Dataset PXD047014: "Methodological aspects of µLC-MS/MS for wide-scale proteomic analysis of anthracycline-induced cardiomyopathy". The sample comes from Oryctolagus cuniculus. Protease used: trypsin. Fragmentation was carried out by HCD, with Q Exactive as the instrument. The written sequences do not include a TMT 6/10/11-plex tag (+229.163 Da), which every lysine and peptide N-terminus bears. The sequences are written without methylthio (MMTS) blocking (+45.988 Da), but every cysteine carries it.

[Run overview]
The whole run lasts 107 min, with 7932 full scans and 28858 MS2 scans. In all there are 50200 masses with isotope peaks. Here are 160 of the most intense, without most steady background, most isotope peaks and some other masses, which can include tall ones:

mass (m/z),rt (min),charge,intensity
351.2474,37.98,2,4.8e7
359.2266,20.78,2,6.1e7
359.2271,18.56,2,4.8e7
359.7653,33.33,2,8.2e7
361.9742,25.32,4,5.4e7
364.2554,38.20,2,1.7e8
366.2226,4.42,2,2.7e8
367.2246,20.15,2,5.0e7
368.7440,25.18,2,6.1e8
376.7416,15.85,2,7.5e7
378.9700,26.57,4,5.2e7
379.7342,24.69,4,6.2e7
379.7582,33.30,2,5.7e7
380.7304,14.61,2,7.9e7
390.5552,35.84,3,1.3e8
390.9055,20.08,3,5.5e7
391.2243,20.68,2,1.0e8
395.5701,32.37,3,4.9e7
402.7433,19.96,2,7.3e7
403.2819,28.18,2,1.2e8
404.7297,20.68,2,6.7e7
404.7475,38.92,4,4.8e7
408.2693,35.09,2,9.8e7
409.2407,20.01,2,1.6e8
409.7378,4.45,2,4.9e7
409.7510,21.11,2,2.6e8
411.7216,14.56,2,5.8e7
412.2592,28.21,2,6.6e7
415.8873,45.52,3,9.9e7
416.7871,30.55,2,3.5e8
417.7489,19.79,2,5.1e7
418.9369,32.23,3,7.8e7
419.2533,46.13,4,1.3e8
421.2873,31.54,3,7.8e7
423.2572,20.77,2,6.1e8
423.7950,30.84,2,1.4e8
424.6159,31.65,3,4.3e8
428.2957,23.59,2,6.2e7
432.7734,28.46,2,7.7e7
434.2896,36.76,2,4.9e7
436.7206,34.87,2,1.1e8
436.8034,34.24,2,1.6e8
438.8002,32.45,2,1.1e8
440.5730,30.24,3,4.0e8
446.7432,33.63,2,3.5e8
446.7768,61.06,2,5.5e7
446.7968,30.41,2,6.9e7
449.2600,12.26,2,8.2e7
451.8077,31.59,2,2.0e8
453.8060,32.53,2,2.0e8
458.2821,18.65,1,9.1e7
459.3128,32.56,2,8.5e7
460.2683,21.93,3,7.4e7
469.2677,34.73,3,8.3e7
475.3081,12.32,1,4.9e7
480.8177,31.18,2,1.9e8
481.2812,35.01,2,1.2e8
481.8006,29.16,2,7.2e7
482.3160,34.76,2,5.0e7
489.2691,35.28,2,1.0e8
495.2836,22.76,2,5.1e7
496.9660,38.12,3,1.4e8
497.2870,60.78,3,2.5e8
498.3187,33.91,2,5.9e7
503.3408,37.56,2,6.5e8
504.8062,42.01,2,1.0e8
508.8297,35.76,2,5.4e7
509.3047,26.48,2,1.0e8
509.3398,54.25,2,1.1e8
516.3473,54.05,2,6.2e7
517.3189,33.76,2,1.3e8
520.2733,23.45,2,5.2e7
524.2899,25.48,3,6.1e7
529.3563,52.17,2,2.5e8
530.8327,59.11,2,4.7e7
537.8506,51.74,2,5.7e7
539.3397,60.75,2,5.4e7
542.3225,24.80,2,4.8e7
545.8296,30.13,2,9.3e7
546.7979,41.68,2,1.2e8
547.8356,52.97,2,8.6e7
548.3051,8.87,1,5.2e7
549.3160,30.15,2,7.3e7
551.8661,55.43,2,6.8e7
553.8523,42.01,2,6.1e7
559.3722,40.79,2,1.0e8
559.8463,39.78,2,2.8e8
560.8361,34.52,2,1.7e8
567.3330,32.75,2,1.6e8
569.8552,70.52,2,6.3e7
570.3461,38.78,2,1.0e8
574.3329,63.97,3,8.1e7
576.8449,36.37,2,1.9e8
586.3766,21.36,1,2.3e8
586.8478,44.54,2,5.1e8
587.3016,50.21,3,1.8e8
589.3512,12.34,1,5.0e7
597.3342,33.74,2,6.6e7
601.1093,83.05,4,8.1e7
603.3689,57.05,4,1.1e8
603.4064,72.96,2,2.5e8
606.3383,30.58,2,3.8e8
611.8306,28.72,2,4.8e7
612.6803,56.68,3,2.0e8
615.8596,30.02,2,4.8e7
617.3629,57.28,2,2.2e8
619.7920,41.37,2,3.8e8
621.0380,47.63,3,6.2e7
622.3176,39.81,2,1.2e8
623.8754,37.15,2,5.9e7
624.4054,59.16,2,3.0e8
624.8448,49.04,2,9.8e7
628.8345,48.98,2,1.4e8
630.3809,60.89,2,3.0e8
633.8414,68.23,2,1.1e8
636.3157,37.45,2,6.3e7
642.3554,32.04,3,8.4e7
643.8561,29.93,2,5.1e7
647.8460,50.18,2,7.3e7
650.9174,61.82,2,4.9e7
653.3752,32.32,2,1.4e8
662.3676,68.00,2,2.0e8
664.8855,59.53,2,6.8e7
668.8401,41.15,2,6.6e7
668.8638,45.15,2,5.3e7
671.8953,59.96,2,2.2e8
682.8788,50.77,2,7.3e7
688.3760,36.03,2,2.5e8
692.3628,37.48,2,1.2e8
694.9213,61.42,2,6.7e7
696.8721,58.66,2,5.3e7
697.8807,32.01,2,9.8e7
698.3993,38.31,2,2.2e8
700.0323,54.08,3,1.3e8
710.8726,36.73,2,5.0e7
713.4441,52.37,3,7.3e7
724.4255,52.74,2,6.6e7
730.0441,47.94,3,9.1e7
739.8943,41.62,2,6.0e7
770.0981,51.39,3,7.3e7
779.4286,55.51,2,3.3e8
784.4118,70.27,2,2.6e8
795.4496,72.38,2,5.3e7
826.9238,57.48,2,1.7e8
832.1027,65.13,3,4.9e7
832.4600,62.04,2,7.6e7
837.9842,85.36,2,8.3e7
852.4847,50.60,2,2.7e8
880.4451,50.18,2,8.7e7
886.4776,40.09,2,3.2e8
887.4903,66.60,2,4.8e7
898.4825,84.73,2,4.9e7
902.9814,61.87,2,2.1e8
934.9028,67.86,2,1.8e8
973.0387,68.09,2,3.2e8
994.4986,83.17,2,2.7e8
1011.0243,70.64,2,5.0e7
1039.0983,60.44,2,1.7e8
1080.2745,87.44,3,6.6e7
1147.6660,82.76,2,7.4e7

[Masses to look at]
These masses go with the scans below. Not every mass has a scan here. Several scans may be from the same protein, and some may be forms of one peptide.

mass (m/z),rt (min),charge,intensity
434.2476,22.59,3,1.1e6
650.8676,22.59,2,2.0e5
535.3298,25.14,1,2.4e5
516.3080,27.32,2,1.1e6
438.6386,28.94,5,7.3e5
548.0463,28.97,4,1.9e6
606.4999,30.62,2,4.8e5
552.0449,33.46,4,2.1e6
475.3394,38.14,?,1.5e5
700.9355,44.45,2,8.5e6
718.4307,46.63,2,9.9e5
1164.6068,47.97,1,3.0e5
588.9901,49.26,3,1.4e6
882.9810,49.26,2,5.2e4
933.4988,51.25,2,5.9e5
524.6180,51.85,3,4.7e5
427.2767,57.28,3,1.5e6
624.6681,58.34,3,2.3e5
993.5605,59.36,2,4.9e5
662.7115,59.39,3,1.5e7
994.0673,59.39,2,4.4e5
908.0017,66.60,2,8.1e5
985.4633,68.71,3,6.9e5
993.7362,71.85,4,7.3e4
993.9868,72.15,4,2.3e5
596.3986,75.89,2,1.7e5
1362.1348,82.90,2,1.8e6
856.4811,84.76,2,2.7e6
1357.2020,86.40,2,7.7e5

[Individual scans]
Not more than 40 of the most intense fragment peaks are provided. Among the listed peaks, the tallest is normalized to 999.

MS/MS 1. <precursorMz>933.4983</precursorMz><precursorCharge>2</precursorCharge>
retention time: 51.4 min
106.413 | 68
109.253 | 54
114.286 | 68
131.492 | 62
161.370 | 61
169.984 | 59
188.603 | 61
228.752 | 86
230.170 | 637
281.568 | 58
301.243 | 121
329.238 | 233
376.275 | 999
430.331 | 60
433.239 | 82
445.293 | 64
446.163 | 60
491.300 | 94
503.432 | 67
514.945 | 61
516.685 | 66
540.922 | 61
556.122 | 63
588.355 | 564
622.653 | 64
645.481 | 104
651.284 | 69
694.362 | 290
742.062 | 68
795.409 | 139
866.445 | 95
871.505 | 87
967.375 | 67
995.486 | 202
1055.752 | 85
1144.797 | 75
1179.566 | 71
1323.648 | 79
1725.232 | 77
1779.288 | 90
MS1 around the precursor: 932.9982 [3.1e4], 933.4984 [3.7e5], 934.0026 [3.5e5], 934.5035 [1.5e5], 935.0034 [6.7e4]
Top hit: VSYDTAEPSVPN(deam)K
Chance of being right: 99%
Alternative assignments: nothing close
Peak labels: 230.170: cleaved tag, 301.243: a1, 329.238: b1, 376.275: y1, 491.300: y2, 588.355: y3, 694.362: b4, 795.409: b5, 866.445: b6, 871.505: y6, 995.486: b7, 1179.566: b9

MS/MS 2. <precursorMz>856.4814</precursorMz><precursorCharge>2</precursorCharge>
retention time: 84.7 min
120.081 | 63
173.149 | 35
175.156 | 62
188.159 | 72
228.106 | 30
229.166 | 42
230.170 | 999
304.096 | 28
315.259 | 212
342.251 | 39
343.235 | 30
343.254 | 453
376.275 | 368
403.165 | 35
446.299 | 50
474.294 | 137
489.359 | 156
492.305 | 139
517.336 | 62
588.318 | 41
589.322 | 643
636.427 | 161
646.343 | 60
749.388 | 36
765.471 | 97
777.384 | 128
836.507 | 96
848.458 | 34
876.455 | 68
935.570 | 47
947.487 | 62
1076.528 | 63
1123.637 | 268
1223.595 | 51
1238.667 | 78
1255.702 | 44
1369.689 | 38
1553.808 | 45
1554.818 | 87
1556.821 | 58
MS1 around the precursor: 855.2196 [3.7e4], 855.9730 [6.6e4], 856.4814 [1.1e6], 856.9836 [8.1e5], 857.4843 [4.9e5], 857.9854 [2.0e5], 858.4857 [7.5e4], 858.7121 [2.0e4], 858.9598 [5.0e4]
Top hit: LMN(deam)GMVAEFLK
Chance of being right: 99%
Alternative assignments: nothing close
Peak labels: 120.081: immonium F, 230.170: cleaved tag, 304.096: internal MN(deam)G, 315.259: a1, 343.254: b1, 376.275: y1, 403.165: internal N(deam)GMV, 446.299: a2, 474.294: b2, 489.359: y2, 589.322: b3, 636.427: y3, 646.343: b4, 749.388: a5, 765.471: y4, 777.384: b5, 836.507: y5, 848.458: a6, 876.455: b6, 935.570: y6, 947.487: b7, 1076.528: b8, 1123.637: y8, 1223.595: b9, 1238.667: y9

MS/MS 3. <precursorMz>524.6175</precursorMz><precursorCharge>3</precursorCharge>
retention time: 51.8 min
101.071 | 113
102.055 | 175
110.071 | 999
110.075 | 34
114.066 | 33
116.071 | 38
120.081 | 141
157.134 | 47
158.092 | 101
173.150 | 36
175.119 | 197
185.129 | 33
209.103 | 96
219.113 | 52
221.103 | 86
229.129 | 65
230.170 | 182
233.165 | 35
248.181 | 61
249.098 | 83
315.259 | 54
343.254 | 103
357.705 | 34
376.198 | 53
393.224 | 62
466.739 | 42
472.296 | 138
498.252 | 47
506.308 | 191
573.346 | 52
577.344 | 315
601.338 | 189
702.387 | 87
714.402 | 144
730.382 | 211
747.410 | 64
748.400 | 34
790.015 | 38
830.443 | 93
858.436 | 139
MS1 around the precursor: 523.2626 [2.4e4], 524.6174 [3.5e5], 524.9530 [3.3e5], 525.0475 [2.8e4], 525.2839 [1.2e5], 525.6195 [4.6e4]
Top hit: LEEEQHALFAR
Chance of being right: 99%
Alternative assignments: nothing close
Peak labels: 101.071: immonium Q, 102.055: immonium E, 110.071: immonium H, 120.081: immonium F, 157.134: internal AL-CO, 158.092: y1-NH3, 175.119: y1, 185.129: internal AL, 209.103: internal HA, 219.113: internal FA, 229.129: y2-NH3, 230.170: cleaved tag, 315.259: a1, 343.254: b1, 357.705: y6^2, 376.198: y3-NH3, 393.224: y3, 472.296: b2, 498.252: b6^2, 506.308: y4, 573.346: a3, 577.344: y5, 601.338: b3, 702.387: a4, 714.402: y6, 730.382: b4, 830.443: a5, 858.436: b5

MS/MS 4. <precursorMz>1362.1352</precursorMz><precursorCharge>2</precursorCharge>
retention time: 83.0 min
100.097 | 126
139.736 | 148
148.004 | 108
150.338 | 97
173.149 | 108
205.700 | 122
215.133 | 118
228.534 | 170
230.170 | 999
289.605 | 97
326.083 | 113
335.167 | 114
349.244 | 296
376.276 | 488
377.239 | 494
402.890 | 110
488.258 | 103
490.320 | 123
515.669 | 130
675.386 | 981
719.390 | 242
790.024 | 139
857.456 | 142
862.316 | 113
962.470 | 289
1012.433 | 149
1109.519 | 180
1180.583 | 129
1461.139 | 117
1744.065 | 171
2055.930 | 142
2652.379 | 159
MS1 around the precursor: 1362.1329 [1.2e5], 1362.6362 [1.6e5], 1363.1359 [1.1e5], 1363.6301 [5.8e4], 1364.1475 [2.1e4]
Top hit: FLGGDAGDAFDGFDFGDDPSDK
Chance of being right: 90%
Alternative assignments: nothing close
Peak labels: 230.170: cleaved tag, 349.244: a1, 376.276: y1, 377.239: b1, 490.320: b2, 675.386: y4, 719.390: b5, 962.470: b8, 1109.519: y8, 1180.583: b10

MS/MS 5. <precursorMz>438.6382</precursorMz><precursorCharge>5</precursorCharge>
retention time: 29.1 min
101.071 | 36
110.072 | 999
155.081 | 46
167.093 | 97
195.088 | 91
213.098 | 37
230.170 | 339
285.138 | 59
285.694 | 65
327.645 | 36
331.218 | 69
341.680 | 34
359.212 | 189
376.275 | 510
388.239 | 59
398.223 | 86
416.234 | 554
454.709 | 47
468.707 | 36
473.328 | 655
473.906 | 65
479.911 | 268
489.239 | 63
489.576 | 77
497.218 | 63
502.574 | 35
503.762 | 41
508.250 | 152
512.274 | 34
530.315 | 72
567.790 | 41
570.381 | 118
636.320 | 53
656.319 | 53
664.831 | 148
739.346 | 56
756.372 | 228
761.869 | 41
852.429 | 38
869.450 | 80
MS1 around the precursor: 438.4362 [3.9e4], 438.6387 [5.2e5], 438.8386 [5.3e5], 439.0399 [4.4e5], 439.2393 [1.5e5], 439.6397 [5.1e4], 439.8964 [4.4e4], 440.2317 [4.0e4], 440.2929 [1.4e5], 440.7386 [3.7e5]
Top hit: EGPQDLHQHGHGPPPK
Chance of being right: 99%
Alternative assignments: nothing close
Peak labels: 101.071: immonium Q, 110.072: immonium H, 155.081: internal GP, 167.093: internal HG-CO, 195.088: internal HG, 230.170: cleaved tag, 285.694: y3^2, 331.218: a1, 359.212: b1, 376.275: y1, 388.239: a2, 398.223: b2-H2O, 416.234: b2, 473.328: y2, 489.239: b11^3, 489.576: b11^3 M+1, 503.762: b7^2, 508.250: b12^3, 567.790: b8^2, 570.381: y3, 636.320: b9^2, 656.319: b10-NH3^2, 664.831: b10^2, 739.346: b5-NH3, 756.372: b5, 761.869: b12^2, 852.429: b6-NH3, 869.450: b6

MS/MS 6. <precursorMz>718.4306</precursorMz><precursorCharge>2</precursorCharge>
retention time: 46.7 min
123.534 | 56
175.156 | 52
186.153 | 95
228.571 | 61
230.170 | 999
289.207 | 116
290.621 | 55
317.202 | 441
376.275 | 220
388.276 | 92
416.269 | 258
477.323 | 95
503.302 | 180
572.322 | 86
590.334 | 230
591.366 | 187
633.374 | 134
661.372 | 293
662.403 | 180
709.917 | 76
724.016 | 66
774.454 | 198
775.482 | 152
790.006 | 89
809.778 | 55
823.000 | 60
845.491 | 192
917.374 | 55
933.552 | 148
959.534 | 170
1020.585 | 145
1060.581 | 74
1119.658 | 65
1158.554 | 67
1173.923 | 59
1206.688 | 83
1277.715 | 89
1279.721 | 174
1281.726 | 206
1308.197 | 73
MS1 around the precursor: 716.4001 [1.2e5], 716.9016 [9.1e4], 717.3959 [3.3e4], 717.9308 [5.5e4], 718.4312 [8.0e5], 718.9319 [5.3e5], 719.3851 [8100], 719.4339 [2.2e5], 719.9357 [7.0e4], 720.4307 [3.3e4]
Top hit: SVSSALANTK
Chance of being right: 99%
Alternative assignments: nothing close
Peak labels: 230.170: cleaved tag, 289.207: a1, 317.202: b1, 376.275: y1, 388.276: a2, 416.269: b2, 477.323: y2, 503.302: b3, 572.322: b4-H2O, 590.334: b4, 591.366: y3, 633.374: a5, 661.372: b5, 662.403: y4, 709.917: precursor-NH3^2, 774.454: b6, 775.482: y5, 845.491: b7, 933.552: y7, 959.534: b8, 1020.585: y8, 1060.581: b9, 1119.658: y9

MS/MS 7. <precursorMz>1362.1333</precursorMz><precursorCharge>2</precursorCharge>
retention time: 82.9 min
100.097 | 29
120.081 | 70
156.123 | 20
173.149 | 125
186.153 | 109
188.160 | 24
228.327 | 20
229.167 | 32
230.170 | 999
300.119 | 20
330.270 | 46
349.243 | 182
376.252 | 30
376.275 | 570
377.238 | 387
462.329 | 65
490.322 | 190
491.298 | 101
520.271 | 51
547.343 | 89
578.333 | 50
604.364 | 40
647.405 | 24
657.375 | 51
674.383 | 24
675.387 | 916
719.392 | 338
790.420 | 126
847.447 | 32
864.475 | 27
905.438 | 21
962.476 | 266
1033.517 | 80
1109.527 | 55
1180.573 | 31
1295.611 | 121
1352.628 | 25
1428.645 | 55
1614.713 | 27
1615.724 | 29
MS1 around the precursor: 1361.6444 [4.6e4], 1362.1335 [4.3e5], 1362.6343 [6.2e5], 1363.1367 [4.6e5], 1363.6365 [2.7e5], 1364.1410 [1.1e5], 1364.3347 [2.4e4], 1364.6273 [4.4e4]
Same precursor as scan 4 and at about the same time. The peaks in common include that scan's b1, b2, b5, b8, b10, y1, y4 and y8.
Top hit: FLGGDAGDAFDGFDFGDDPSDK
Chance of being right: 98%
Alternative assignments: nothing close
Peak labels: 120.081: immonium F, 230.170: cleaved tag, 300.119: internal DPS, 349.243: a1, 376.275: y1, 377.238: b1, 462.329: a2, 490.322: b2, 491.298: y2, 547.343: b3, 578.333: y3, 604.364: b4, 657.375: y4-H2O, 675.387: y4, 719.392: b5, 790.420: b6, 847.447: b7, 905.438: y6, 962.476: b8, 1033.517: b9, 1109.527: y8, 1180.573: b10, 1295.611: b11, 1352.628: b12, 1428.645: y11, 1614.713: b14, 1615.724: b14 M+1

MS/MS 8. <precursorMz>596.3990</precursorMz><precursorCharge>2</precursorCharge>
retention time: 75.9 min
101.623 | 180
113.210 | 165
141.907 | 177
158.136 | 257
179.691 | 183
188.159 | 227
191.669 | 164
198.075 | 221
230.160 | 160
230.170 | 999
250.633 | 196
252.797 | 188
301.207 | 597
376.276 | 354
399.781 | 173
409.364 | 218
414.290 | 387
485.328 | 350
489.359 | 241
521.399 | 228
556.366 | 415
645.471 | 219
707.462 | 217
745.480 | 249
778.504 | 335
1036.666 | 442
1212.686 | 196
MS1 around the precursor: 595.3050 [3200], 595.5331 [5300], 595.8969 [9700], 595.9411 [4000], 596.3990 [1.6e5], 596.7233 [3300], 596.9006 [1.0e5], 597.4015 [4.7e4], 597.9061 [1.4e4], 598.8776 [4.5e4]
Top hit: ALAAFLK
Chance of being right: 90%
Alternative assignments: nothing close
Peak labels: 230.170: cleaved tag, 301.207: b1, 376.276: y1, 414.290: b2, 485.328: b3, 489.359: y2, 556.366: b4, 707.462: y4, 778.504: y5

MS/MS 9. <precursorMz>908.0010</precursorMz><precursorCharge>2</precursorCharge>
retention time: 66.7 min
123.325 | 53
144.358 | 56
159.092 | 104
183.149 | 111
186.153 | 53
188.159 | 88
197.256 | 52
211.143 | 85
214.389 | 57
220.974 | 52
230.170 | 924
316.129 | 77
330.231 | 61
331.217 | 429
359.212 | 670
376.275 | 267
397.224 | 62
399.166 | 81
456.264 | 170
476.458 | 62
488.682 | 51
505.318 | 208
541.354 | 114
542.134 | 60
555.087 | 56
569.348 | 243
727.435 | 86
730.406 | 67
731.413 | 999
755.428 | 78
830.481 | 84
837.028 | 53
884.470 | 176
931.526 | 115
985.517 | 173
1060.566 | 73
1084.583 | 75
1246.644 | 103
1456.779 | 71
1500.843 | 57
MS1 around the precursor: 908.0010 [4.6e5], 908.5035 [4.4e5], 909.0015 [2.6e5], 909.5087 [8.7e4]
Top hit: EPIWETVPEEK
Chance of being right: 99%
Alternative assignments: nothing close
Peak labels: 159.092: immonium W, 183.149: internal PI-CO, 211.143: internal PI, 230.170: cleaved tag, 316.129: internal WE, 331.217: a1, 359.212: b1, 376.275: y1, 397.224: internal PIW, 456.264: b2, 505.318: y2, 541.354: a3, 569.348: b3, 727.435: a4, 731.413: y4, 755.428: b4, 830.481: y5, 884.470: b5, 931.526: y6, 985.517: b6, 1060.566: y7, 1084.583: b7, 1246.644: y8, 1456.779: y10

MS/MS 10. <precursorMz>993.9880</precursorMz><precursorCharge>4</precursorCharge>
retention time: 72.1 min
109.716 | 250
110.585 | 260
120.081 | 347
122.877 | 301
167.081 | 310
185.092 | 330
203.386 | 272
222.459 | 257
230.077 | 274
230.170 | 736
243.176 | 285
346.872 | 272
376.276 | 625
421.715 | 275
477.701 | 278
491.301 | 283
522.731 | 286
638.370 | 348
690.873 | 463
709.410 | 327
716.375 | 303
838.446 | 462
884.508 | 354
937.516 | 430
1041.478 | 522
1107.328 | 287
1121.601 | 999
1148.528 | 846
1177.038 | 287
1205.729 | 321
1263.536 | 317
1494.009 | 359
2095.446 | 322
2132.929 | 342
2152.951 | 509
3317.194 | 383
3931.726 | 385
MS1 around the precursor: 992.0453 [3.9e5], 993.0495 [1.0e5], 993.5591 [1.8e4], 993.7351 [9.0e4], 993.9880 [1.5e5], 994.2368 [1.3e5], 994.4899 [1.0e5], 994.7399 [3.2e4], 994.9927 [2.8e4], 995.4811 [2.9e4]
Top hit: LEQLSAESHRPPGDCGEVN(deam)GVNGGVAPSVEAFDK via the M+2 peak
Chance of being right: 90%
Alternative assignments: nothing close
Peak labels: 120.081: immonium F, 167.081: internal PS-H2O, 185.092: internal PS, 230.170: cleaved tag, 376.276: y1, 491.301: y2, 638.370: y3, 690.873: b10^2, 709.410: y4, 838.446: y5, 937.516: y6, 1041.478: b17^2, 1121.601: y8, 1148.528: b19^2, 1177.038: b20^2

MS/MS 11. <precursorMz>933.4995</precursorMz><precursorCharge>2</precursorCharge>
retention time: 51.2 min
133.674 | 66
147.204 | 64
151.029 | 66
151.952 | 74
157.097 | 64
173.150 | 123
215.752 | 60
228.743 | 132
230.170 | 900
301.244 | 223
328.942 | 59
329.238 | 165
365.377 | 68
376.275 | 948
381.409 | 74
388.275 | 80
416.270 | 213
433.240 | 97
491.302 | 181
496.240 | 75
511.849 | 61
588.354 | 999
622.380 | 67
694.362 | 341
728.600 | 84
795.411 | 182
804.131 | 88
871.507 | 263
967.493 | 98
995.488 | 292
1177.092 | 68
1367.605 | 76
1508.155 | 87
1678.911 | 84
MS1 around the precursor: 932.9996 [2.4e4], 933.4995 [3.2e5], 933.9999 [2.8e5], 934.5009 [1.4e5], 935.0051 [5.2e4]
Same precursor as scan 1 and at about the same time. The peaks in common include that scan's b1, b4, b5, b7, y1, y2, y3 and y6.
Top hit: VSYDTAEPSVPN(deam)K
Chance of being right: 99%
Alternative assignments: nothing close
Peak labels: 230.170: cleaved tag, 301.244: a1, 329.238: b1, 376.275: y1, 388.275: a2, 416.270: b2, 491.302: y2, 496.240: internal PSVPN(deam), 588.354: y3, 694.362: b4, 795.411: b5, 871.507: y6, 967.493: a7, 995.488: b7

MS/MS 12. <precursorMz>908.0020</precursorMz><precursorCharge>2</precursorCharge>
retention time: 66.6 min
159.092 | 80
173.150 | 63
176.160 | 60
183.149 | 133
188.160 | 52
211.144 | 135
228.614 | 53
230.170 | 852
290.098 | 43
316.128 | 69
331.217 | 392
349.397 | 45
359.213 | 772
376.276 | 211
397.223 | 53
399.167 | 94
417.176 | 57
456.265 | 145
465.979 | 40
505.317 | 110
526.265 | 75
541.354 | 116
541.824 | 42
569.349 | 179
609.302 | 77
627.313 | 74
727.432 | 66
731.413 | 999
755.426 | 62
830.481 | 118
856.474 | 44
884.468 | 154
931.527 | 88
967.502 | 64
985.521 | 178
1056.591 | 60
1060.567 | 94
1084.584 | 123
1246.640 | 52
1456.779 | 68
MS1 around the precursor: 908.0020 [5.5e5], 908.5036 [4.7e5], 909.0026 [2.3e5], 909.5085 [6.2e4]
Same precursor as scan 9 and at about the same time. The peaks in common include scan 9's y1, y2, y4, y5, y6, y7, y8 and y10.
Top hit: EPIWETVPEEK
Chance of being right: 99%
Alternative assignments: nothing close
Peak labels: 159.092: immonium W, 183.149: internal PI-CO, 211.144: internal PI, 230.170: cleaved tag, 316.128: internal WE, 331.217: a1, 359.213: b1, 376.276: y1, 397.223: internal PIW, 399.167: internal WET-H2O, 417.176: internal WET, 456.265: b2, 505.317: y2, 526.265: internal PIWE, 541.354: a3, 569.349: b3, 627.313: internal PIWET, 727.432: a4, 731.413: y4, 755.426: b4, 830.481: y5, 856.474: a5, 884.468: b5, 931.527: y6, 967.502: b6-H2O, 985.521: b6, 1056.591: a7, 1060.567: y7, 1084.584: b7, 1246.640: y8, 1456.779: y10

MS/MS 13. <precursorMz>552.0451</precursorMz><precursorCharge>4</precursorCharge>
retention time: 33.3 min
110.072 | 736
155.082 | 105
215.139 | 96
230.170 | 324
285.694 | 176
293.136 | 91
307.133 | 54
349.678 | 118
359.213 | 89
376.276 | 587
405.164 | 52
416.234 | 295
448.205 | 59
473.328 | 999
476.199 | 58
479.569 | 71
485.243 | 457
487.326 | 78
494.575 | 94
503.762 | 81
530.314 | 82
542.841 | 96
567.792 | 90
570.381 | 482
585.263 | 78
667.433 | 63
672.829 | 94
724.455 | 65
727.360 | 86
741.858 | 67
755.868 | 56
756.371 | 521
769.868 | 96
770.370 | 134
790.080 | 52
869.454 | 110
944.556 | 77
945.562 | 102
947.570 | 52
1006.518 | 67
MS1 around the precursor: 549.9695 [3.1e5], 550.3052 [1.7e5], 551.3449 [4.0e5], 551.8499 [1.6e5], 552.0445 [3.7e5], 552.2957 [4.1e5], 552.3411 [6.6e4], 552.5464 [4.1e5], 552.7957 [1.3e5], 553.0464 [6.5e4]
Compared with scan 5, the neutral mass is about 16.00 Da heavier. The peaks in common include that scan's b5, b6, b7^2, b8^2, y1, y2, y3 and y3^2. Moved by the same mass, divided by the ion's charge: scan 5's b10^2 to 672.829, b11^3 to 494.575, b12^2 to 769.868.
Top hit: EGPQDLHQH(ox)GHGPPPK
Chance of being right: 60%
Alternative assignments: EGPQDLHQHGH(ox)GPPPK [15%]
Too few site-determining ions to place the modification firmly.
Peak labels, assuming the first: 110.072: immonium H, 155.082: internal GP, 230.170: cleaved tag, 285.694: y3^2, 359.213: b1, 376.276: y1, 405.164: internal H(ox)GHG, 416.234: b2, 473.328: y2, 476.199: internal HQH(ox)G, 494.575: b11^3, 503.762: b7^2, 567.792: b8^2, 570.381: y3, 667.433: y4, 672.829: b10^2, 724.455: y5, 756.371: b5, 769.868: b12^2, 770.370: b12^2 M+1, 869.454: b6, 1006.518: b7

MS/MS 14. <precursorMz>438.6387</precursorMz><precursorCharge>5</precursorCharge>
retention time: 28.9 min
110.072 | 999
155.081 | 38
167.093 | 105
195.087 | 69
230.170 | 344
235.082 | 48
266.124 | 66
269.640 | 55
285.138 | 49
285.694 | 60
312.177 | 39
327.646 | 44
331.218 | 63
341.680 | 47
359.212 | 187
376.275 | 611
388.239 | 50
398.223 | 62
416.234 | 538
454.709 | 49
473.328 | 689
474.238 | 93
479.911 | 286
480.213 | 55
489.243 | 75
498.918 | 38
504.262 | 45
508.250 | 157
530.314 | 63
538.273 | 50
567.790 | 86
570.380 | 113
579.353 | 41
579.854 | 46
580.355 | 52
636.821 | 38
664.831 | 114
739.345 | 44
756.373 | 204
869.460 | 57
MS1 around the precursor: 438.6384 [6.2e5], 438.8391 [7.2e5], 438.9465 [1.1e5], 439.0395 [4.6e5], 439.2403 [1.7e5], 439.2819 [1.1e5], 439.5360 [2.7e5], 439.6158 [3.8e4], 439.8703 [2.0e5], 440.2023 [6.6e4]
The same precursor as scan 5 and at about the same time. The peaks in common include that scan's b8^2, b10^2, b11^3, b12^3, y1, y2, y3 and y3^2.
Top hit: EGPQDLHQHGHGPPPK
Chance of being right: 99%
Alternative assignments: nothing close
Peak labels: 110.072: immonium H, 155.081: internal GP, 167.093: internal HG-CO, 195.087: internal HG, 230.170: cleaved tag, 266.124: internal HQ, 285.694: y3^2, 331.218: a1, 359.212: b1, 376.275: y1, 388.239: a2, 398.223: b2-H2O, 416.234: b2, 473.328: y2, 489.243: b11^3, 508.250: b12^3, 567.790: b8^2, 570.380: y3, 664.831: b10^2, 739.345: b5-NH3, 756.373: b5, 869.460: b6

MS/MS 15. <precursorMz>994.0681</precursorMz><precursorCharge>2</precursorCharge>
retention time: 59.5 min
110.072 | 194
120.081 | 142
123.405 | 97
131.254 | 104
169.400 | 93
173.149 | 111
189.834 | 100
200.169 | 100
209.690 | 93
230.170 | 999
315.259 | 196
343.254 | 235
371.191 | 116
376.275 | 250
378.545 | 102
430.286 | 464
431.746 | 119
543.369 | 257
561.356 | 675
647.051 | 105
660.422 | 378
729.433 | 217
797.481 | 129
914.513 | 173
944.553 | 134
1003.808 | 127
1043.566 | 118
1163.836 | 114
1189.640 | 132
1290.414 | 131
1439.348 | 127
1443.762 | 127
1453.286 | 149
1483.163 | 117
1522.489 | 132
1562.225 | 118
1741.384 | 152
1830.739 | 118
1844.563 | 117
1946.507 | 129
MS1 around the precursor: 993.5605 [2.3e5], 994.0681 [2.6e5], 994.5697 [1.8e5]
Top hit: LSIGEGQQFHVGGAK via the M+1 peak
Chance of being right: 99%
Alternative assignments: nothing close
Peak labels: 110.072: immonium H, 120.081: immonium F, 230.170: cleaved tag, 315.259: a1, 343.254: b1, 376.275: y1, 430.286: b2, 543.369: b3, 561.356: y4, 660.422: y5, 729.433: b5, 797.481: y6, 914.513: b7, 944.553: y7, 1189.640: b9, 1443.762: y12

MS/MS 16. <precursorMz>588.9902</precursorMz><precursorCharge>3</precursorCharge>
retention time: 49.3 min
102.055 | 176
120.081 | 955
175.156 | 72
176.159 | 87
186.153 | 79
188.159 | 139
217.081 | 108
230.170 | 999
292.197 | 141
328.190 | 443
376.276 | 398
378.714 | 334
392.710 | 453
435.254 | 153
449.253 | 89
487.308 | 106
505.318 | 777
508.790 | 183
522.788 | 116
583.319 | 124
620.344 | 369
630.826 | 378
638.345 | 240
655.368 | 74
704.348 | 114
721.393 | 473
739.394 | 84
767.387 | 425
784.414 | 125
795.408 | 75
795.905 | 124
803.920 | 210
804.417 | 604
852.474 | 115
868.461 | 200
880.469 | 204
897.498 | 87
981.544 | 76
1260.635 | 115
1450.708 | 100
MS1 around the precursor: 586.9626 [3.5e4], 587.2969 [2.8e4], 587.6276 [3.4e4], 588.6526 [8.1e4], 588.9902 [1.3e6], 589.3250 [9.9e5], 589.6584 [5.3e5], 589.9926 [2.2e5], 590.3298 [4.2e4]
Top hit: PGRDELFTDEK
Chance of being right: 99%
Alternative assignments: nothing close
Peak labels: 102.055: immonium E, 120.081: immonium F, 217.081: internal TD, 230.170: cleaved tag, 328.190: b4^2, 376.276: y1, 392.710: b5^2, 449.253: b6^2, 487.308: y2-H2O, 505.318: y2, 522.788: b7^2, 583.319: precursor-NH3^3, 620.344: y3, 630.826: b9^2, 638.345: b4-NH3, 655.368: b4, 721.393: y4, 767.387: b5-NH3, 784.414: b5, 868.461: y5, 880.469: b6-NH3, 897.498: b6, 981.544: y6, 1260.635: b9

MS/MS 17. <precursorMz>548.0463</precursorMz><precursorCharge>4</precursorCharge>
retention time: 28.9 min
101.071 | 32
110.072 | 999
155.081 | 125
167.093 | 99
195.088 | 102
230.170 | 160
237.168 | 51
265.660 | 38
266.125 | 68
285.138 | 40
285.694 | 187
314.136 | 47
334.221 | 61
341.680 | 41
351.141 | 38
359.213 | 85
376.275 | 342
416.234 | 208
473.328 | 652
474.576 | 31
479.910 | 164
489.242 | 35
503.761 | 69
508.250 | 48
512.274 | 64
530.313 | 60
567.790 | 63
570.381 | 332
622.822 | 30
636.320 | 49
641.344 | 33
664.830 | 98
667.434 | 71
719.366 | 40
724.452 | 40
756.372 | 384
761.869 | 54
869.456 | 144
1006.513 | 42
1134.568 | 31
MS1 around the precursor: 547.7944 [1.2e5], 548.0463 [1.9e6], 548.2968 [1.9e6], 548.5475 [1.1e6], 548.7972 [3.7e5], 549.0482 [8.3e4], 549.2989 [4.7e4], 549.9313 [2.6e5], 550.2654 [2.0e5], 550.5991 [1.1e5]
The same neutral mass as scan 14, in a different charge state and at about the same time. Recurring here: that scan's b8^2, b10^2, b11^3, b12^3, y1, y2, y3 and y3^2.
Top hit: EGPQDLHQHGHGPPPK
Chance of being right: 99%
Alternative assignments: nothing close
Peak labels: 101.071: immonium Q, 110.072: immonium H, 155.081: internal GP, 167.093: internal HG-CO, 195.088: internal HG, 230.170: cleaved tag, 237.168: y2^2, 266.125: internal HQ, 285.694: y3^2, 334.221: y4^2, 359.213: b1, 376.275: y1, 416.234: b2, 473.328: y2, 489.242: b11^3, 503.761: b7^2, 508.250: b12^3, 567.790: b8^2, 570.381: y3, 636.320: b9^2, 641.344: b4, 664.830: b10^2, 667.434: y4, 724.452: y5, 756.372: b5, 761.869: b12^2, 869.456: b6, 1006.513: b7, 1134.568: b8

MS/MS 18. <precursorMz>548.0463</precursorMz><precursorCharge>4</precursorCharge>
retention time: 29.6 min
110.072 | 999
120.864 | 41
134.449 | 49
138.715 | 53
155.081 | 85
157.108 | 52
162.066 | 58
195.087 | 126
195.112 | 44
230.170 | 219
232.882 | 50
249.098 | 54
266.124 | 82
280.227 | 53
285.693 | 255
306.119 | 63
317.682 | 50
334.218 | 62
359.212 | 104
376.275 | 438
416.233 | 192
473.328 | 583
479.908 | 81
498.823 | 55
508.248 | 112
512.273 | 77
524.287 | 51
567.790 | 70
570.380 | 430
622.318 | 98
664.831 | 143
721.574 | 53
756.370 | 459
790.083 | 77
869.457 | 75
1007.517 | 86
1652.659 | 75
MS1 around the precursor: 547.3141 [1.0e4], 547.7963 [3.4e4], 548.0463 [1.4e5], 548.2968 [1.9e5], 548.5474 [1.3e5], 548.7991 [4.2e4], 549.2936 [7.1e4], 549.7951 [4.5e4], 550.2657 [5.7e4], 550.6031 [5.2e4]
Same precursor as scan 17. The peaks in common include scan 17's b8^2, b10^2, b12^3, y1, y2, y3, y3^2 and y4^2.
Top hit: EGPQDLHQHGHGPPPK
Chance of being right: 99%
Alternative assignments: nothing close
Peak labels: 110.072: immonium H, 155.081: internal GP, 195.087: internal HG, 195.112: internal PP, 230.170: cleaved tag, 266.124: internal HQ, 285.693: y3^2, 334.218: y4^2, 359.212: b1, 376.275: y1, 416.233: b2, 473.328: y2, 508.248: b12^3, 567.790: b8^2, 570.380: y3, 664.831: b10^2, 756.370: b5, 869.457: b6

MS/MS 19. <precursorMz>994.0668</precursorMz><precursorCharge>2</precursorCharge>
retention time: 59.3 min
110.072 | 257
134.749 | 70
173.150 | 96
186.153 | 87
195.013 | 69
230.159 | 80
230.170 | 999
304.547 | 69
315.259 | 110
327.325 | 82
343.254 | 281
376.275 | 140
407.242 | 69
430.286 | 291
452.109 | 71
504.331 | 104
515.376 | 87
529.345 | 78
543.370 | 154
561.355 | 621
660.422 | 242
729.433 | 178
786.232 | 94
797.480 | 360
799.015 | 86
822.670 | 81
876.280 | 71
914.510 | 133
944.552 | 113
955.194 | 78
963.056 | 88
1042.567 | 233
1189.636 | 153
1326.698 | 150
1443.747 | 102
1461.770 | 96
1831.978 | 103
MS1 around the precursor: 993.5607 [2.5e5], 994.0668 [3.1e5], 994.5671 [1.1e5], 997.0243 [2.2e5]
Top hit: LSIGEGQQFHVGGAK via the M+1 peak
Chance of being right: 99%
Alternative assignments: nothing close
Peak labels: 110.072: immonium H, 230.170: cleaved tag, 315.259: a1, 343.254: b1, 376.275: y1, 430.286: b2, 504.331: y3, 515.376: a3, 543.370: b3, 561.355: y4, 660.422: y5, 729.433: b5, 797.480: y6, 914.510: b7, 944.552: y7, 1042.567: b8, 1189.636: b9, 1326.698: b10, 1443.747: y12

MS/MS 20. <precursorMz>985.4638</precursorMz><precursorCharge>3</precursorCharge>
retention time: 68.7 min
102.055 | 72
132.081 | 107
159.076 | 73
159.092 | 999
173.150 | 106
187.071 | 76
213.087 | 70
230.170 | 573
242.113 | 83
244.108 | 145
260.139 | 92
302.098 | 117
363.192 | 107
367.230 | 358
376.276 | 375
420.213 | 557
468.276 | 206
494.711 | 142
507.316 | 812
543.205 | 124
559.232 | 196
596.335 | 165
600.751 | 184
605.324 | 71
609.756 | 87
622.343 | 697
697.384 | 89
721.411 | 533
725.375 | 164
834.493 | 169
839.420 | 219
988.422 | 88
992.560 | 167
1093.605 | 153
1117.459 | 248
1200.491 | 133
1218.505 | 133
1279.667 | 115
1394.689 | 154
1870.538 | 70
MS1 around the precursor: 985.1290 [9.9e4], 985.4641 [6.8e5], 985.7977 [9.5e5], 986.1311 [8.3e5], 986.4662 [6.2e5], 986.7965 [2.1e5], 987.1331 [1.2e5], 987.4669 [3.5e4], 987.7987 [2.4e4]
Top hit: HTQENCETWGVN(deam)GETGTLVDMK
Chance of being right: 90%
Alternative assignments: nothing close
Peak labels: 102.055: immonium E, 159.076: internal TG, 159.092: immonium W, 187.071: internal GE, 230.170: cleaved tag, 244.108: internal WG, 302.098: internal N(deam)GE, 363.192: b4^2, 367.230: b1, 376.276: y1, 420.213: b5^2, 468.276: b2, 494.711: b6^2, 507.316: y2, 559.232: b7^2, 596.335: b3, 600.751: b8-H2O^2, 609.756: b8^2, 622.343: y3, 697.384: a4, 721.411: y4, 725.375: b4, 834.493: y5, 839.420: b5, 988.422: b6, 992.560: y7, 1093.605: y8, 1117.459: b7, 1200.491: b8-H2O, 1218.505: b8, 1279.667: y10, 1394.689: y11

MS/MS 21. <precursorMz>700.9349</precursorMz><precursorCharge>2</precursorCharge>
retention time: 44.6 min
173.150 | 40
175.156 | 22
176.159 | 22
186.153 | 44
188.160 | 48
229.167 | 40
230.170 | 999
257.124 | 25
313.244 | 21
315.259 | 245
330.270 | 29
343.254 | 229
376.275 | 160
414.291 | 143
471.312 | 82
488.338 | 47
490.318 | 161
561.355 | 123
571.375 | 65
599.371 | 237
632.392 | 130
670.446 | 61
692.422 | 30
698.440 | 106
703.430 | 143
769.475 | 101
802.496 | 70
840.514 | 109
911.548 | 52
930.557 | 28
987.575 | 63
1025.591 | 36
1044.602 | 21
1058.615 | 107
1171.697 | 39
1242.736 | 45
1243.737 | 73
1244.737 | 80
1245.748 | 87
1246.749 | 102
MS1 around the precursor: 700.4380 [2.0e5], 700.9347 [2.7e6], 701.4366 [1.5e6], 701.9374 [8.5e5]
Top hit: IAGQVAAANK
Chance of being right: 99%
Alternative assignments: nothing close
Peak labels: 230.170: cleaved tag, 257.124: internal AGQ, 315.259: a1, 343.254: b1, 376.275: y1, 414.291: b2, 471.312: b3, 490.318: y2, 561.355: y3, 571.375: a4, 599.371: b4, 632.392: y4, 670.446: a5, 692.422: precursor-NH3^2, 698.440: b5, 703.430: y5, 769.475: b6, 802.496: y6, 840.514: b7, 911.548: b8, 930.557: y7, 987.575: y8, 1025.591: b9, 1058.615: y9

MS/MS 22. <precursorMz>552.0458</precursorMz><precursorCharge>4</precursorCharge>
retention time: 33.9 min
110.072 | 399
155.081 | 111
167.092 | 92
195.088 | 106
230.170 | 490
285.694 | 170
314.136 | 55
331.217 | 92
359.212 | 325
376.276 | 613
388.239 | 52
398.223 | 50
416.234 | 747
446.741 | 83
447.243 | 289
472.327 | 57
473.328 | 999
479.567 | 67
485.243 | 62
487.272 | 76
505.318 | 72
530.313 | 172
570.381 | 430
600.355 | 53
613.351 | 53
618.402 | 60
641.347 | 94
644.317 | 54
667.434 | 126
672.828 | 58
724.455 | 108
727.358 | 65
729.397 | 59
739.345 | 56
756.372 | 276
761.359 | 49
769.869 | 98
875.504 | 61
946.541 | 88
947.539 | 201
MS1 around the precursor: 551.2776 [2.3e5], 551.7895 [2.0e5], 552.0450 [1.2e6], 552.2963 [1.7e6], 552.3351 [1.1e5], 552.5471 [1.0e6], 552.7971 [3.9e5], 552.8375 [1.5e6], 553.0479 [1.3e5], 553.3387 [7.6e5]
Top hit: EGPQDLHQH(ox)GHGPPPK
Chance of being right: 35%
Alternative assignments: EGPQDLH(ox)QHGHGPPPK [35%]
Too few site-determining ions to place the modification firmly.
Peak labels, assuming the first: 110.072: immonium H, 155.081: internal GP, 167.092: internal GH-CO, 195.088: internal GH, 230.170: cleaved tag, 285.694: y3^2, 331.217: a1, 359.212: b1, 376.276: y1, 388.239: a2, 398.223: b2-H2O, 416.234: b2, 473.328: y2, 570.381: y3, 613.351: a4, 641.347: b4, 644.317: b9^2, 667.434: y4, 672.828: b10^2, 724.455: y5, 739.345: b5-NH3, 756.372: b5, 761.359: b12-NH3^2, 769.869: b12^2

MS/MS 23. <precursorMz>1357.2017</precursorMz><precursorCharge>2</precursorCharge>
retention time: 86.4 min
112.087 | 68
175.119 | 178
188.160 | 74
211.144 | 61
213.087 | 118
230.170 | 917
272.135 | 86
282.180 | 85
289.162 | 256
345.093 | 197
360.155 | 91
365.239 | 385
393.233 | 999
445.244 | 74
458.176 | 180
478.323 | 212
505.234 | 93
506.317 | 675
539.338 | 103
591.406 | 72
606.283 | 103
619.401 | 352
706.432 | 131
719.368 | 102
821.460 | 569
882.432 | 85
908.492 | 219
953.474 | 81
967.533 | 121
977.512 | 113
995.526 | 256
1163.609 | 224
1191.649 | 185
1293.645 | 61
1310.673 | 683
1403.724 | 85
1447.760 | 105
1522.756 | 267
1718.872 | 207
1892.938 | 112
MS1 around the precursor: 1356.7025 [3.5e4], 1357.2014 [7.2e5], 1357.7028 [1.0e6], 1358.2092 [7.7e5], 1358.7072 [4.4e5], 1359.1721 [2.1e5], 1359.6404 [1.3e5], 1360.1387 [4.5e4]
Top hit: YILSDSSPVPDFPLAYLTSENR
Chance of being right: 99%
Alternative assignments: nothing close
Peak labels: 112.087: immonium R-NH3, 175.119: y1, 211.144: internal PL, 213.087: internal PD, 230.170: cleaved tag, 272.135: y2-NH3, 282.180: internal PLA, 289.162: y2, 360.155: internal PDF, 365.239: a1, 393.233: b1, 445.244: internal PLAY, 478.323: a2, 505.234: y4, 506.317: b2, 591.406: a3, 606.283: y5, 619.401: b3, 706.432: b4, 719.368: y6, 821.460: b5, 882.432: y7, 908.492: b6, 953.474: y8, 967.533: a7, 977.512: b7-H2O, 995.526: b7, 1163.609: y10, 1191.649: b9, 1293.645: y11-NH3, 1310.673: y11, 1403.724: b11, 1522.756: y13, 1718.872: y15, 1892.938: y17

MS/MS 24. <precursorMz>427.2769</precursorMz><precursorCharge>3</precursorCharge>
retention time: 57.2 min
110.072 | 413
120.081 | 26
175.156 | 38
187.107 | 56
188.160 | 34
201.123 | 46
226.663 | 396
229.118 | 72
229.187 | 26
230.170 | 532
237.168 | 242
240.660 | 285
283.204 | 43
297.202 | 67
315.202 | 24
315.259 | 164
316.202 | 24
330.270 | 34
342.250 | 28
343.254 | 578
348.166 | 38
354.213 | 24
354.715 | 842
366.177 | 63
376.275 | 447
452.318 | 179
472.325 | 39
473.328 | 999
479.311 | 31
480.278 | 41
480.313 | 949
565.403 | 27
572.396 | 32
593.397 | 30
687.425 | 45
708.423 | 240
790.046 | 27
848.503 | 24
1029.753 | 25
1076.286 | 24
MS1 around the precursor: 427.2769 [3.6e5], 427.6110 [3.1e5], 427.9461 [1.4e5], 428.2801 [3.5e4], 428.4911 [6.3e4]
Top hit: LHIDVPK
Chance of being right: 99%
Alternative assignments: nothing close
Peak labels: 110.072: immonium H, 201.123: internal ID-CO, 229.118: internal ID, 230.170: cleaved tag, 237.168: y2^2, 240.660: b2^2, 297.202: b3^2, 315.259: a1, 343.254: b1, 354.715: b4^2, 366.177: internal HID, 376.275: y1, 452.318: a2, 473.328: y2, 480.313: b2, 565.403: a3, 572.396: y3, 593.397: b3, 687.425: y4, 708.423: b4

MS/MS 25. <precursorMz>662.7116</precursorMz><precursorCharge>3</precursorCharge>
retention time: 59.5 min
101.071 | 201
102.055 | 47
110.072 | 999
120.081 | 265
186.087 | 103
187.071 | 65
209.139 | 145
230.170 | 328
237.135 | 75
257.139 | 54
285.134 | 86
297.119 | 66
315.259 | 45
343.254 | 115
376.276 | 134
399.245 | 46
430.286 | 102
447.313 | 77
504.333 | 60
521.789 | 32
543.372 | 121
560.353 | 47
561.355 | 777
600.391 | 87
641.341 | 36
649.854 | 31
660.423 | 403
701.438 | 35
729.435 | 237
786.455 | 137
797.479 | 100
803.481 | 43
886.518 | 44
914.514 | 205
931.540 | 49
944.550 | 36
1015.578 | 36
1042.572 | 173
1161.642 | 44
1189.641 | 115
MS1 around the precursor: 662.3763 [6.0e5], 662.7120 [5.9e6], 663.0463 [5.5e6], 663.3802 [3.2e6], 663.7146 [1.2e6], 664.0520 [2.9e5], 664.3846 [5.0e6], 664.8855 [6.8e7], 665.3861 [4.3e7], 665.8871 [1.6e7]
Top hit: LSIGEGQQFHVGGAK
Chance of being right: 99%
Alternative assignments: nothing close
Peak labels: 101.071: immonium Q, 102.055: immonium E, 110.072: immonium H, 120.081: immonium F, 186.087: internal GQ, 187.071: internal GE, 209.139: internal HV-CO, 230.170: cleaved tag, 237.135: internal HV, 257.139: internal FH-CO, 285.134: internal FH, 315.259: a1, 343.254: b1, 376.276: y1, 399.245: y6^2, 430.286: b2, 447.313: y2, 504.333: y3, 543.372: b3, 561.355: y4, 600.391: b4, 660.423: y5, 701.438: a5, 729.435: b5, 786.455: b6, 797.479: y6, 886.518: a7, 914.514: b7, 944.550: y7, 1042.572: b8, 1161.642: a9, 1189.641: b9

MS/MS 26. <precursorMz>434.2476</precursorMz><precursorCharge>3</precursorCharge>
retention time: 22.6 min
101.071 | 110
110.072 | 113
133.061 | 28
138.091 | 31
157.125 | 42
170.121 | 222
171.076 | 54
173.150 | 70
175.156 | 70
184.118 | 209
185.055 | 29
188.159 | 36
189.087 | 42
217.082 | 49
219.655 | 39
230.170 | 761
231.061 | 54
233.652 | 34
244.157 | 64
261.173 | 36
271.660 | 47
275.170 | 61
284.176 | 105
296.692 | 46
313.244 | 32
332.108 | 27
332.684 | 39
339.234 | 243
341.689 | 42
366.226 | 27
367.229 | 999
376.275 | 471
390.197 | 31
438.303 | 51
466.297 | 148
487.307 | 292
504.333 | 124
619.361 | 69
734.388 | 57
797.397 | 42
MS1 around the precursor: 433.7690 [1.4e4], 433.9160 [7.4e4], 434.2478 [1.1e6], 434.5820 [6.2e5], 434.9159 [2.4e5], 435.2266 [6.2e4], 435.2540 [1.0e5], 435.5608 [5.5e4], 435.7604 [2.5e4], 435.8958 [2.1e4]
Top hit: HVTDDQK
Chance of being right: 99%
Alternative assignments: nothing close
Peak labels: 101.071: immonium Q, 110.072: immonium H, 184.118: b1^2, 189.087: internal TD-CO, 217.082: internal TD, 230.170: cleaved tag, 231.061: internal DD, 233.652: b2^2, 244.157: y2-NH3^2, 275.170: b3-H2O^2, 284.176: b3^2, 332.108: internal TDD, 332.684: b4-H2O^2, 339.234: a1, 341.689: b4^2, 367.229: b1, 376.275: y1, 390.197: b5-H2O^2, 438.303: a2, 466.297: b2, 487.307: y2-NH3, 504.333: y2, 619.361: y3, 734.388: y4, 797.397: b5

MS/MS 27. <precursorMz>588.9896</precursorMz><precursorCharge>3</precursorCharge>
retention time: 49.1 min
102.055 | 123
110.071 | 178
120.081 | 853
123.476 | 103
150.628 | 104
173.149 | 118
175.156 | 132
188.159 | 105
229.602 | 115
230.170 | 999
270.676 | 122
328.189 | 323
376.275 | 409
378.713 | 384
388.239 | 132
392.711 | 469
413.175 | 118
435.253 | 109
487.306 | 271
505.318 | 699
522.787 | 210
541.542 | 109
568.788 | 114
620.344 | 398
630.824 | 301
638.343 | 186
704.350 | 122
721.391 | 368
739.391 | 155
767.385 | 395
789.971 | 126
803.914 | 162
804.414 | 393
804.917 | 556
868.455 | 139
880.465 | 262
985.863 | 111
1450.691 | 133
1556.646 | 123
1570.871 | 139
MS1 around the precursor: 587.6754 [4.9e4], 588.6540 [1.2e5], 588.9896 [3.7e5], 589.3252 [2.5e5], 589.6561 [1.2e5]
The same precursor as scan 16 and at about the same time. Shared peaks include scan 16's b5^2, b7^2, b9^2, y1, y2, y3, y4 and y5.
Top hit: PGRDELFTDEK
Chance of being right: 99%
Alternative assignments: nothing close
Peak labels: 102.055: immonium E, 120.081: immonium F, 230.170: cleaved tag, 270.676: b3^2, 328.189: b4^2, 376.275: y1, 392.711: b5^2, 487.306: y2-H2O, 505.318: y2, 522.787: b7^2, 620.344: y3, 630.824: b9^2, 638.343: b4-NH3, 721.391: y4, 767.385: b5-NH3, 868.455: y5, 880.465: b6-NH3

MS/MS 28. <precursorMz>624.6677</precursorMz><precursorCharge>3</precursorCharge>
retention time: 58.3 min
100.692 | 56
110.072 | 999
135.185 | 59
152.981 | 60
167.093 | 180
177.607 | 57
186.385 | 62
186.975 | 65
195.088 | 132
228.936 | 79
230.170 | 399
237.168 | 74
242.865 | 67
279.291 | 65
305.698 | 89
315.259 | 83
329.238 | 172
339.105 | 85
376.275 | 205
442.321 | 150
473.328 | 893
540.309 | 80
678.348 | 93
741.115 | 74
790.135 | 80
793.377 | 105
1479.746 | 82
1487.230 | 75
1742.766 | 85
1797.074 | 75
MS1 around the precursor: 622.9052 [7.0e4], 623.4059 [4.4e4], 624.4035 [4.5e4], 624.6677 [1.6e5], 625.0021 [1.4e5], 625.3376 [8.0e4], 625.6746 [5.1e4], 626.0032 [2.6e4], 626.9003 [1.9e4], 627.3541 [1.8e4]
Top hit: VISCDGGGGALGHPK
Chance of being right: 99%
Alternative assignments: nothing close
Peak labels: 110.072: immonium H, 167.093: internal GH-CO, 195.088: internal GH, 230.170: cleaved tag, 237.168: y2^2, 305.698: y3^2, 329.238: b1, 376.275: y1, 442.321: b2, 473.328: y2, 540.309: y10^2, 678.348: b4, 793.377: b5

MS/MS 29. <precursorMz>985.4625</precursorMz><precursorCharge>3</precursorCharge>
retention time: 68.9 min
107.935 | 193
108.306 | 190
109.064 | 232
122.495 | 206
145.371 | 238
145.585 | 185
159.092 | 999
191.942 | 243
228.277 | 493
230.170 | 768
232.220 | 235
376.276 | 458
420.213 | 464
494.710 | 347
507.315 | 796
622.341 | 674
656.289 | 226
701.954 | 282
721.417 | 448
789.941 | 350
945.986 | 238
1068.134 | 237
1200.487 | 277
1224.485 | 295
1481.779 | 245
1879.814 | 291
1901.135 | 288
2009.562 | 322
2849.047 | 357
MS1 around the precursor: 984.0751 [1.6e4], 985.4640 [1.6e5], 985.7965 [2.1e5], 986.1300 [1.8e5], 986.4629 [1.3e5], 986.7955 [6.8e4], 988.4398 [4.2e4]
Same precursor as scan 20 and at about the same time. The peaks in common include scan 20's b5^2, b6^2, y1, y2, y3 and y4.
Top hit: HTQENCETWGVN(deam)GETGTLVDMK
Chance of being right: 90%
Alternative assignments: nothing close
Peak labels: 159.092: immonium W, 230.170: cleaved tag, 376.276: y1, 420.213: b5^2, 494.710: b6^2, 507.315: y2, 622.341: y3, 721.417: y4, 1200.487: b8-H2O

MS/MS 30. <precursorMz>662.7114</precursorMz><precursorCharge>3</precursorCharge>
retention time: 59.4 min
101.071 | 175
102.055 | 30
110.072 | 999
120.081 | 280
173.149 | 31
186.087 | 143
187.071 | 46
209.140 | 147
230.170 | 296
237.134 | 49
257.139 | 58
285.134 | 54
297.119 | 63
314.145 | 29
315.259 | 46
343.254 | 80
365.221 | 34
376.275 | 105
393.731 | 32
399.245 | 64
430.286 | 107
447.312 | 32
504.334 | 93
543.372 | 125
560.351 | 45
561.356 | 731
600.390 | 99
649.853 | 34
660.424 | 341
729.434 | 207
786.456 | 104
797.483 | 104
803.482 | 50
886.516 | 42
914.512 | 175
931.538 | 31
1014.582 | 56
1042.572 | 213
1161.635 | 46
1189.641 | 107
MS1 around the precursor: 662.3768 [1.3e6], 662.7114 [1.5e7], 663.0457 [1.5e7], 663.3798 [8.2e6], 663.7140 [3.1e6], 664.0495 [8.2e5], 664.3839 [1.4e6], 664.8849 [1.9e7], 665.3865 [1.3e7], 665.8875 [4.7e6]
The same precursor as scan 25 and at about the same time. Shared peaks include that scan's b9, y1, y2, y3, y4, y5, y6 and y6^2.
Top hit: LSIGEGQQFHVGGAK
Chance of being right: 99%
Alternative assignments: nothing close
Peak labels: 101.071: immonium Q, 102.055: immonium E, 110.072: immonium H, 120.081: immonium F, 186.087: internal GQ, 187.071: internal GE, 209.140: internal HV-CO, 230.170: cleaved tag, 237.134: internal HV, 257.139: internal FH-CO, 285.134: internal FH, 314.145: internal GQQ, 315.259: a1, 343.254: b1, 376.275: y1, 399.245: y6^2, 430.286: b2, 447.312: y2, 504.334: y3, 543.372: b3, 561.356: y4, 600.390: b4, 660.424: y5, 729.434: b5, 786.456: b6, 797.483: y6, 886.516: a7, 914.512: b7, 1014.582: a8, 1042.572: b8, 1189.641: b9

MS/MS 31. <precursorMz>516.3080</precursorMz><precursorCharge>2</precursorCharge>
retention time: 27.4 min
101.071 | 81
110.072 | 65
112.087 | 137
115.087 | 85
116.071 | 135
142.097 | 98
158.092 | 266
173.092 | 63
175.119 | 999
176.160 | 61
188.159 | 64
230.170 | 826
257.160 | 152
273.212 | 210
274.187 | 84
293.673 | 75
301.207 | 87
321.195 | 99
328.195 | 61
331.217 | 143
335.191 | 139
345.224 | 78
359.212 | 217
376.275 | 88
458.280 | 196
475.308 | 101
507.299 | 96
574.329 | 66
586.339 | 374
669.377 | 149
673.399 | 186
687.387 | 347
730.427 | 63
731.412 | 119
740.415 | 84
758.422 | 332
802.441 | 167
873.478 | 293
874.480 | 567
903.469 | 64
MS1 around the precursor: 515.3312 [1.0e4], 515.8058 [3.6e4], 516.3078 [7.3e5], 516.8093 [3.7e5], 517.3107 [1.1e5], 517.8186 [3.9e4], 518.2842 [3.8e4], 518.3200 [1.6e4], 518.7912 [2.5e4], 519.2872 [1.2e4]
Top hit: EVQTAVR
Chance of being right: 90%
Alternative assignments: nothing close
Peak labels: 101.071: immonium Q, 112.087: immonium R-NH3, 158.092: y1-NH3, 173.092: internal TA, 175.119: y1, 230.170: cleaved tag, 257.160: y2-NH3, 274.187: y2, 328.195: y3-NH3, 331.217: a1, 345.224: y3, 359.212: b1, 458.280: b2, 507.299: precursor-H2O^2, 574.329: y5, 586.339: b3, 669.377: b4-H2O, 673.399: y6, 687.387: b4, 730.427: a5, 740.415: b5-H2O, 758.422: b5

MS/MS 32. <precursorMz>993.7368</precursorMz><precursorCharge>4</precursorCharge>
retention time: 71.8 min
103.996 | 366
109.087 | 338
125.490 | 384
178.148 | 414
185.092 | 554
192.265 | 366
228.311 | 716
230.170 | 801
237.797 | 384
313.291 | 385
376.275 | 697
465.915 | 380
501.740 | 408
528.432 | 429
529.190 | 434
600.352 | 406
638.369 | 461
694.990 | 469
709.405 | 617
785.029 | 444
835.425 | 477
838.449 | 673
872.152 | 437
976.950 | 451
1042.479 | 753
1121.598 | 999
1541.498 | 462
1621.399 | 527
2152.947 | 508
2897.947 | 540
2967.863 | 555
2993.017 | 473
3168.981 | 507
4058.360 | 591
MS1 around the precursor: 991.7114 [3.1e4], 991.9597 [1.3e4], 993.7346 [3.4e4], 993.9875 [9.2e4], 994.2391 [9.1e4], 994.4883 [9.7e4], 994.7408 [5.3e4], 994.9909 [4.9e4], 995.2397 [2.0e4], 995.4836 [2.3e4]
Top hit: LEQLSAESHRPPGDCGEVN(deam)GVNGGVAPSVEAFDK via the M+1 peak
Chance of being right: 30%
Alternative assignments: LEQLSAESHRPPGDCGEVNGVN(deam)GGVAPSVEAFDK via the M+1 peak [25%]
Peak labels, assuming the first: 230.170: cleaved tag, 376.275: y1, 600.352: b3, 638.369: y3, 709.405: y4, 785.029: b20^3, 838.449: y5, 976.950: b16^2, 1121.598: y8

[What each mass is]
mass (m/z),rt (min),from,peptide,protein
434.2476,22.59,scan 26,HVTDDQK,CAP2
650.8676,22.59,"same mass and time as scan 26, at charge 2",HVTDDQK,CAP2
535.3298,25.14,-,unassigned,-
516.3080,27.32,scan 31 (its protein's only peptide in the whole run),EVQTAVR,a variant or close relative of Histone H2B (G1TLP0) (rests on one peptide)
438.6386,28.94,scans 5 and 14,EGPQDLHQHGHGPPPK,a variant or close relative of HRG
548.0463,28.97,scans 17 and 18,EGPQDLHQHGHGPPPK,a variant or close relative of HRG
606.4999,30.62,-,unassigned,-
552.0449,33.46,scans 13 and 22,EGPQDLHQH(ox)GHGPPPK (uncertain),"a variant or close relative of HRG, if the peptide is right"
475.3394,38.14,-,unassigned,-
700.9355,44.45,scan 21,IAGQVAAANK,Small ribosomal subunit protein eS19 (A0ABF7PQ95)
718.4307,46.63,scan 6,SVSSALANTK,HRG
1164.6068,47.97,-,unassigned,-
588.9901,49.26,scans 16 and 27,PGRDELFTDEK,CPT2
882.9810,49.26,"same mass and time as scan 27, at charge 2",PGRDELFTDEK,CPT2
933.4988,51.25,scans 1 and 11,VSYDTAEPSVPN(deam)K,FGG
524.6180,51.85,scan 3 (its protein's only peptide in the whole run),LEEEQHALFAR,IKBIP (rests on one peptide)
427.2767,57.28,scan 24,LHIDVPK,MRPS10
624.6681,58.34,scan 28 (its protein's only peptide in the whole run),VISCDGGGGALGHPK,"NADH dehydrogenase [ubiquinone] iron-sulfur protein 6, mitochondrial (G1SM27) (rests on one peptide)"
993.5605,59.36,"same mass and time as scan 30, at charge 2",LSIGEGQQFHVGGAK,FGG
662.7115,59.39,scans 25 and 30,LSIGEGQQFHVGGAK,FGG
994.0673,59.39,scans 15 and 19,LSIGEGQQFHVGGAK via the M+1 peak,FGG
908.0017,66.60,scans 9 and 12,EPIWETVPEEK,MRPS10
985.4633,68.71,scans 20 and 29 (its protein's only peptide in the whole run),HTQENCETWGVN(deam)GETGTLVDMK,CCT3 (rests on one peptide)
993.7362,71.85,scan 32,LEQLSAESHRPPGDCGEVN(deam)GVNGGVAPSVEAFDK via the M+1 peak (only a guess),"CAP2, if the peptide is right"
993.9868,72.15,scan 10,LEQLSAESHRPPGDCGEVN(deam)GVNGGVAPSVEAFDK via the M+2 peak,CAP2
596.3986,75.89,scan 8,ALAAFLK,Small ribosomal subunit protein eS19 (A0ABF7PQ95)
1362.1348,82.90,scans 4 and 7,FLGGDAGDAFDGFDFGDDPSDK,FGG
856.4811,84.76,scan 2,LMN(deam)GMVAEFLK,CAP2
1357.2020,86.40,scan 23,YILSDSSPVPDFPLAYLTSENR,CPT2

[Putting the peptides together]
- Scans 1, 4, 7, 11, 15, 19, 25 and 30: 3 peptides of Fibrinogen gamma chain (FGG, A0A5F9CEA5). These scans cover residues 92-104, 307-328 and 399-413 of its 450 residues.
- Scans 2, 10 and 26: 3 peptides of Adenylyl cyclase-associated protein (CAP2, G1SG83). These scans cover residues 28-72 and 289-295 of its 486 residues. Scan 32 may belong here too.
- Scans 5, 6, 14, 17 and 18: 2 peptides of Histidine-rich glycoprotein (HRG, Q28640) or of its close relatives. Scans 13 and 22 may belong here too.
- Scans 8 and 21: 2 peptides of Small ribosomal subunit protein eS19 (A0ABF7PQ95). These scans cover residues 17-23 and 134-143 of its 145 residues.
- Scans 9, 12 and 24: 2 peptides of Small ribosomal subunit protein uS10m (MRPS10, G1TC64). These scans cover residues 50-56 and 186-196 of its 201 residues.
- Scans 16, 23 and 27: 2 peptides of Carnitine O-palmitoyltransferase 2, mitochondrial (CPT2, G1TC19). These scans cover residues 180-190 and 226-247 of its 609 residues.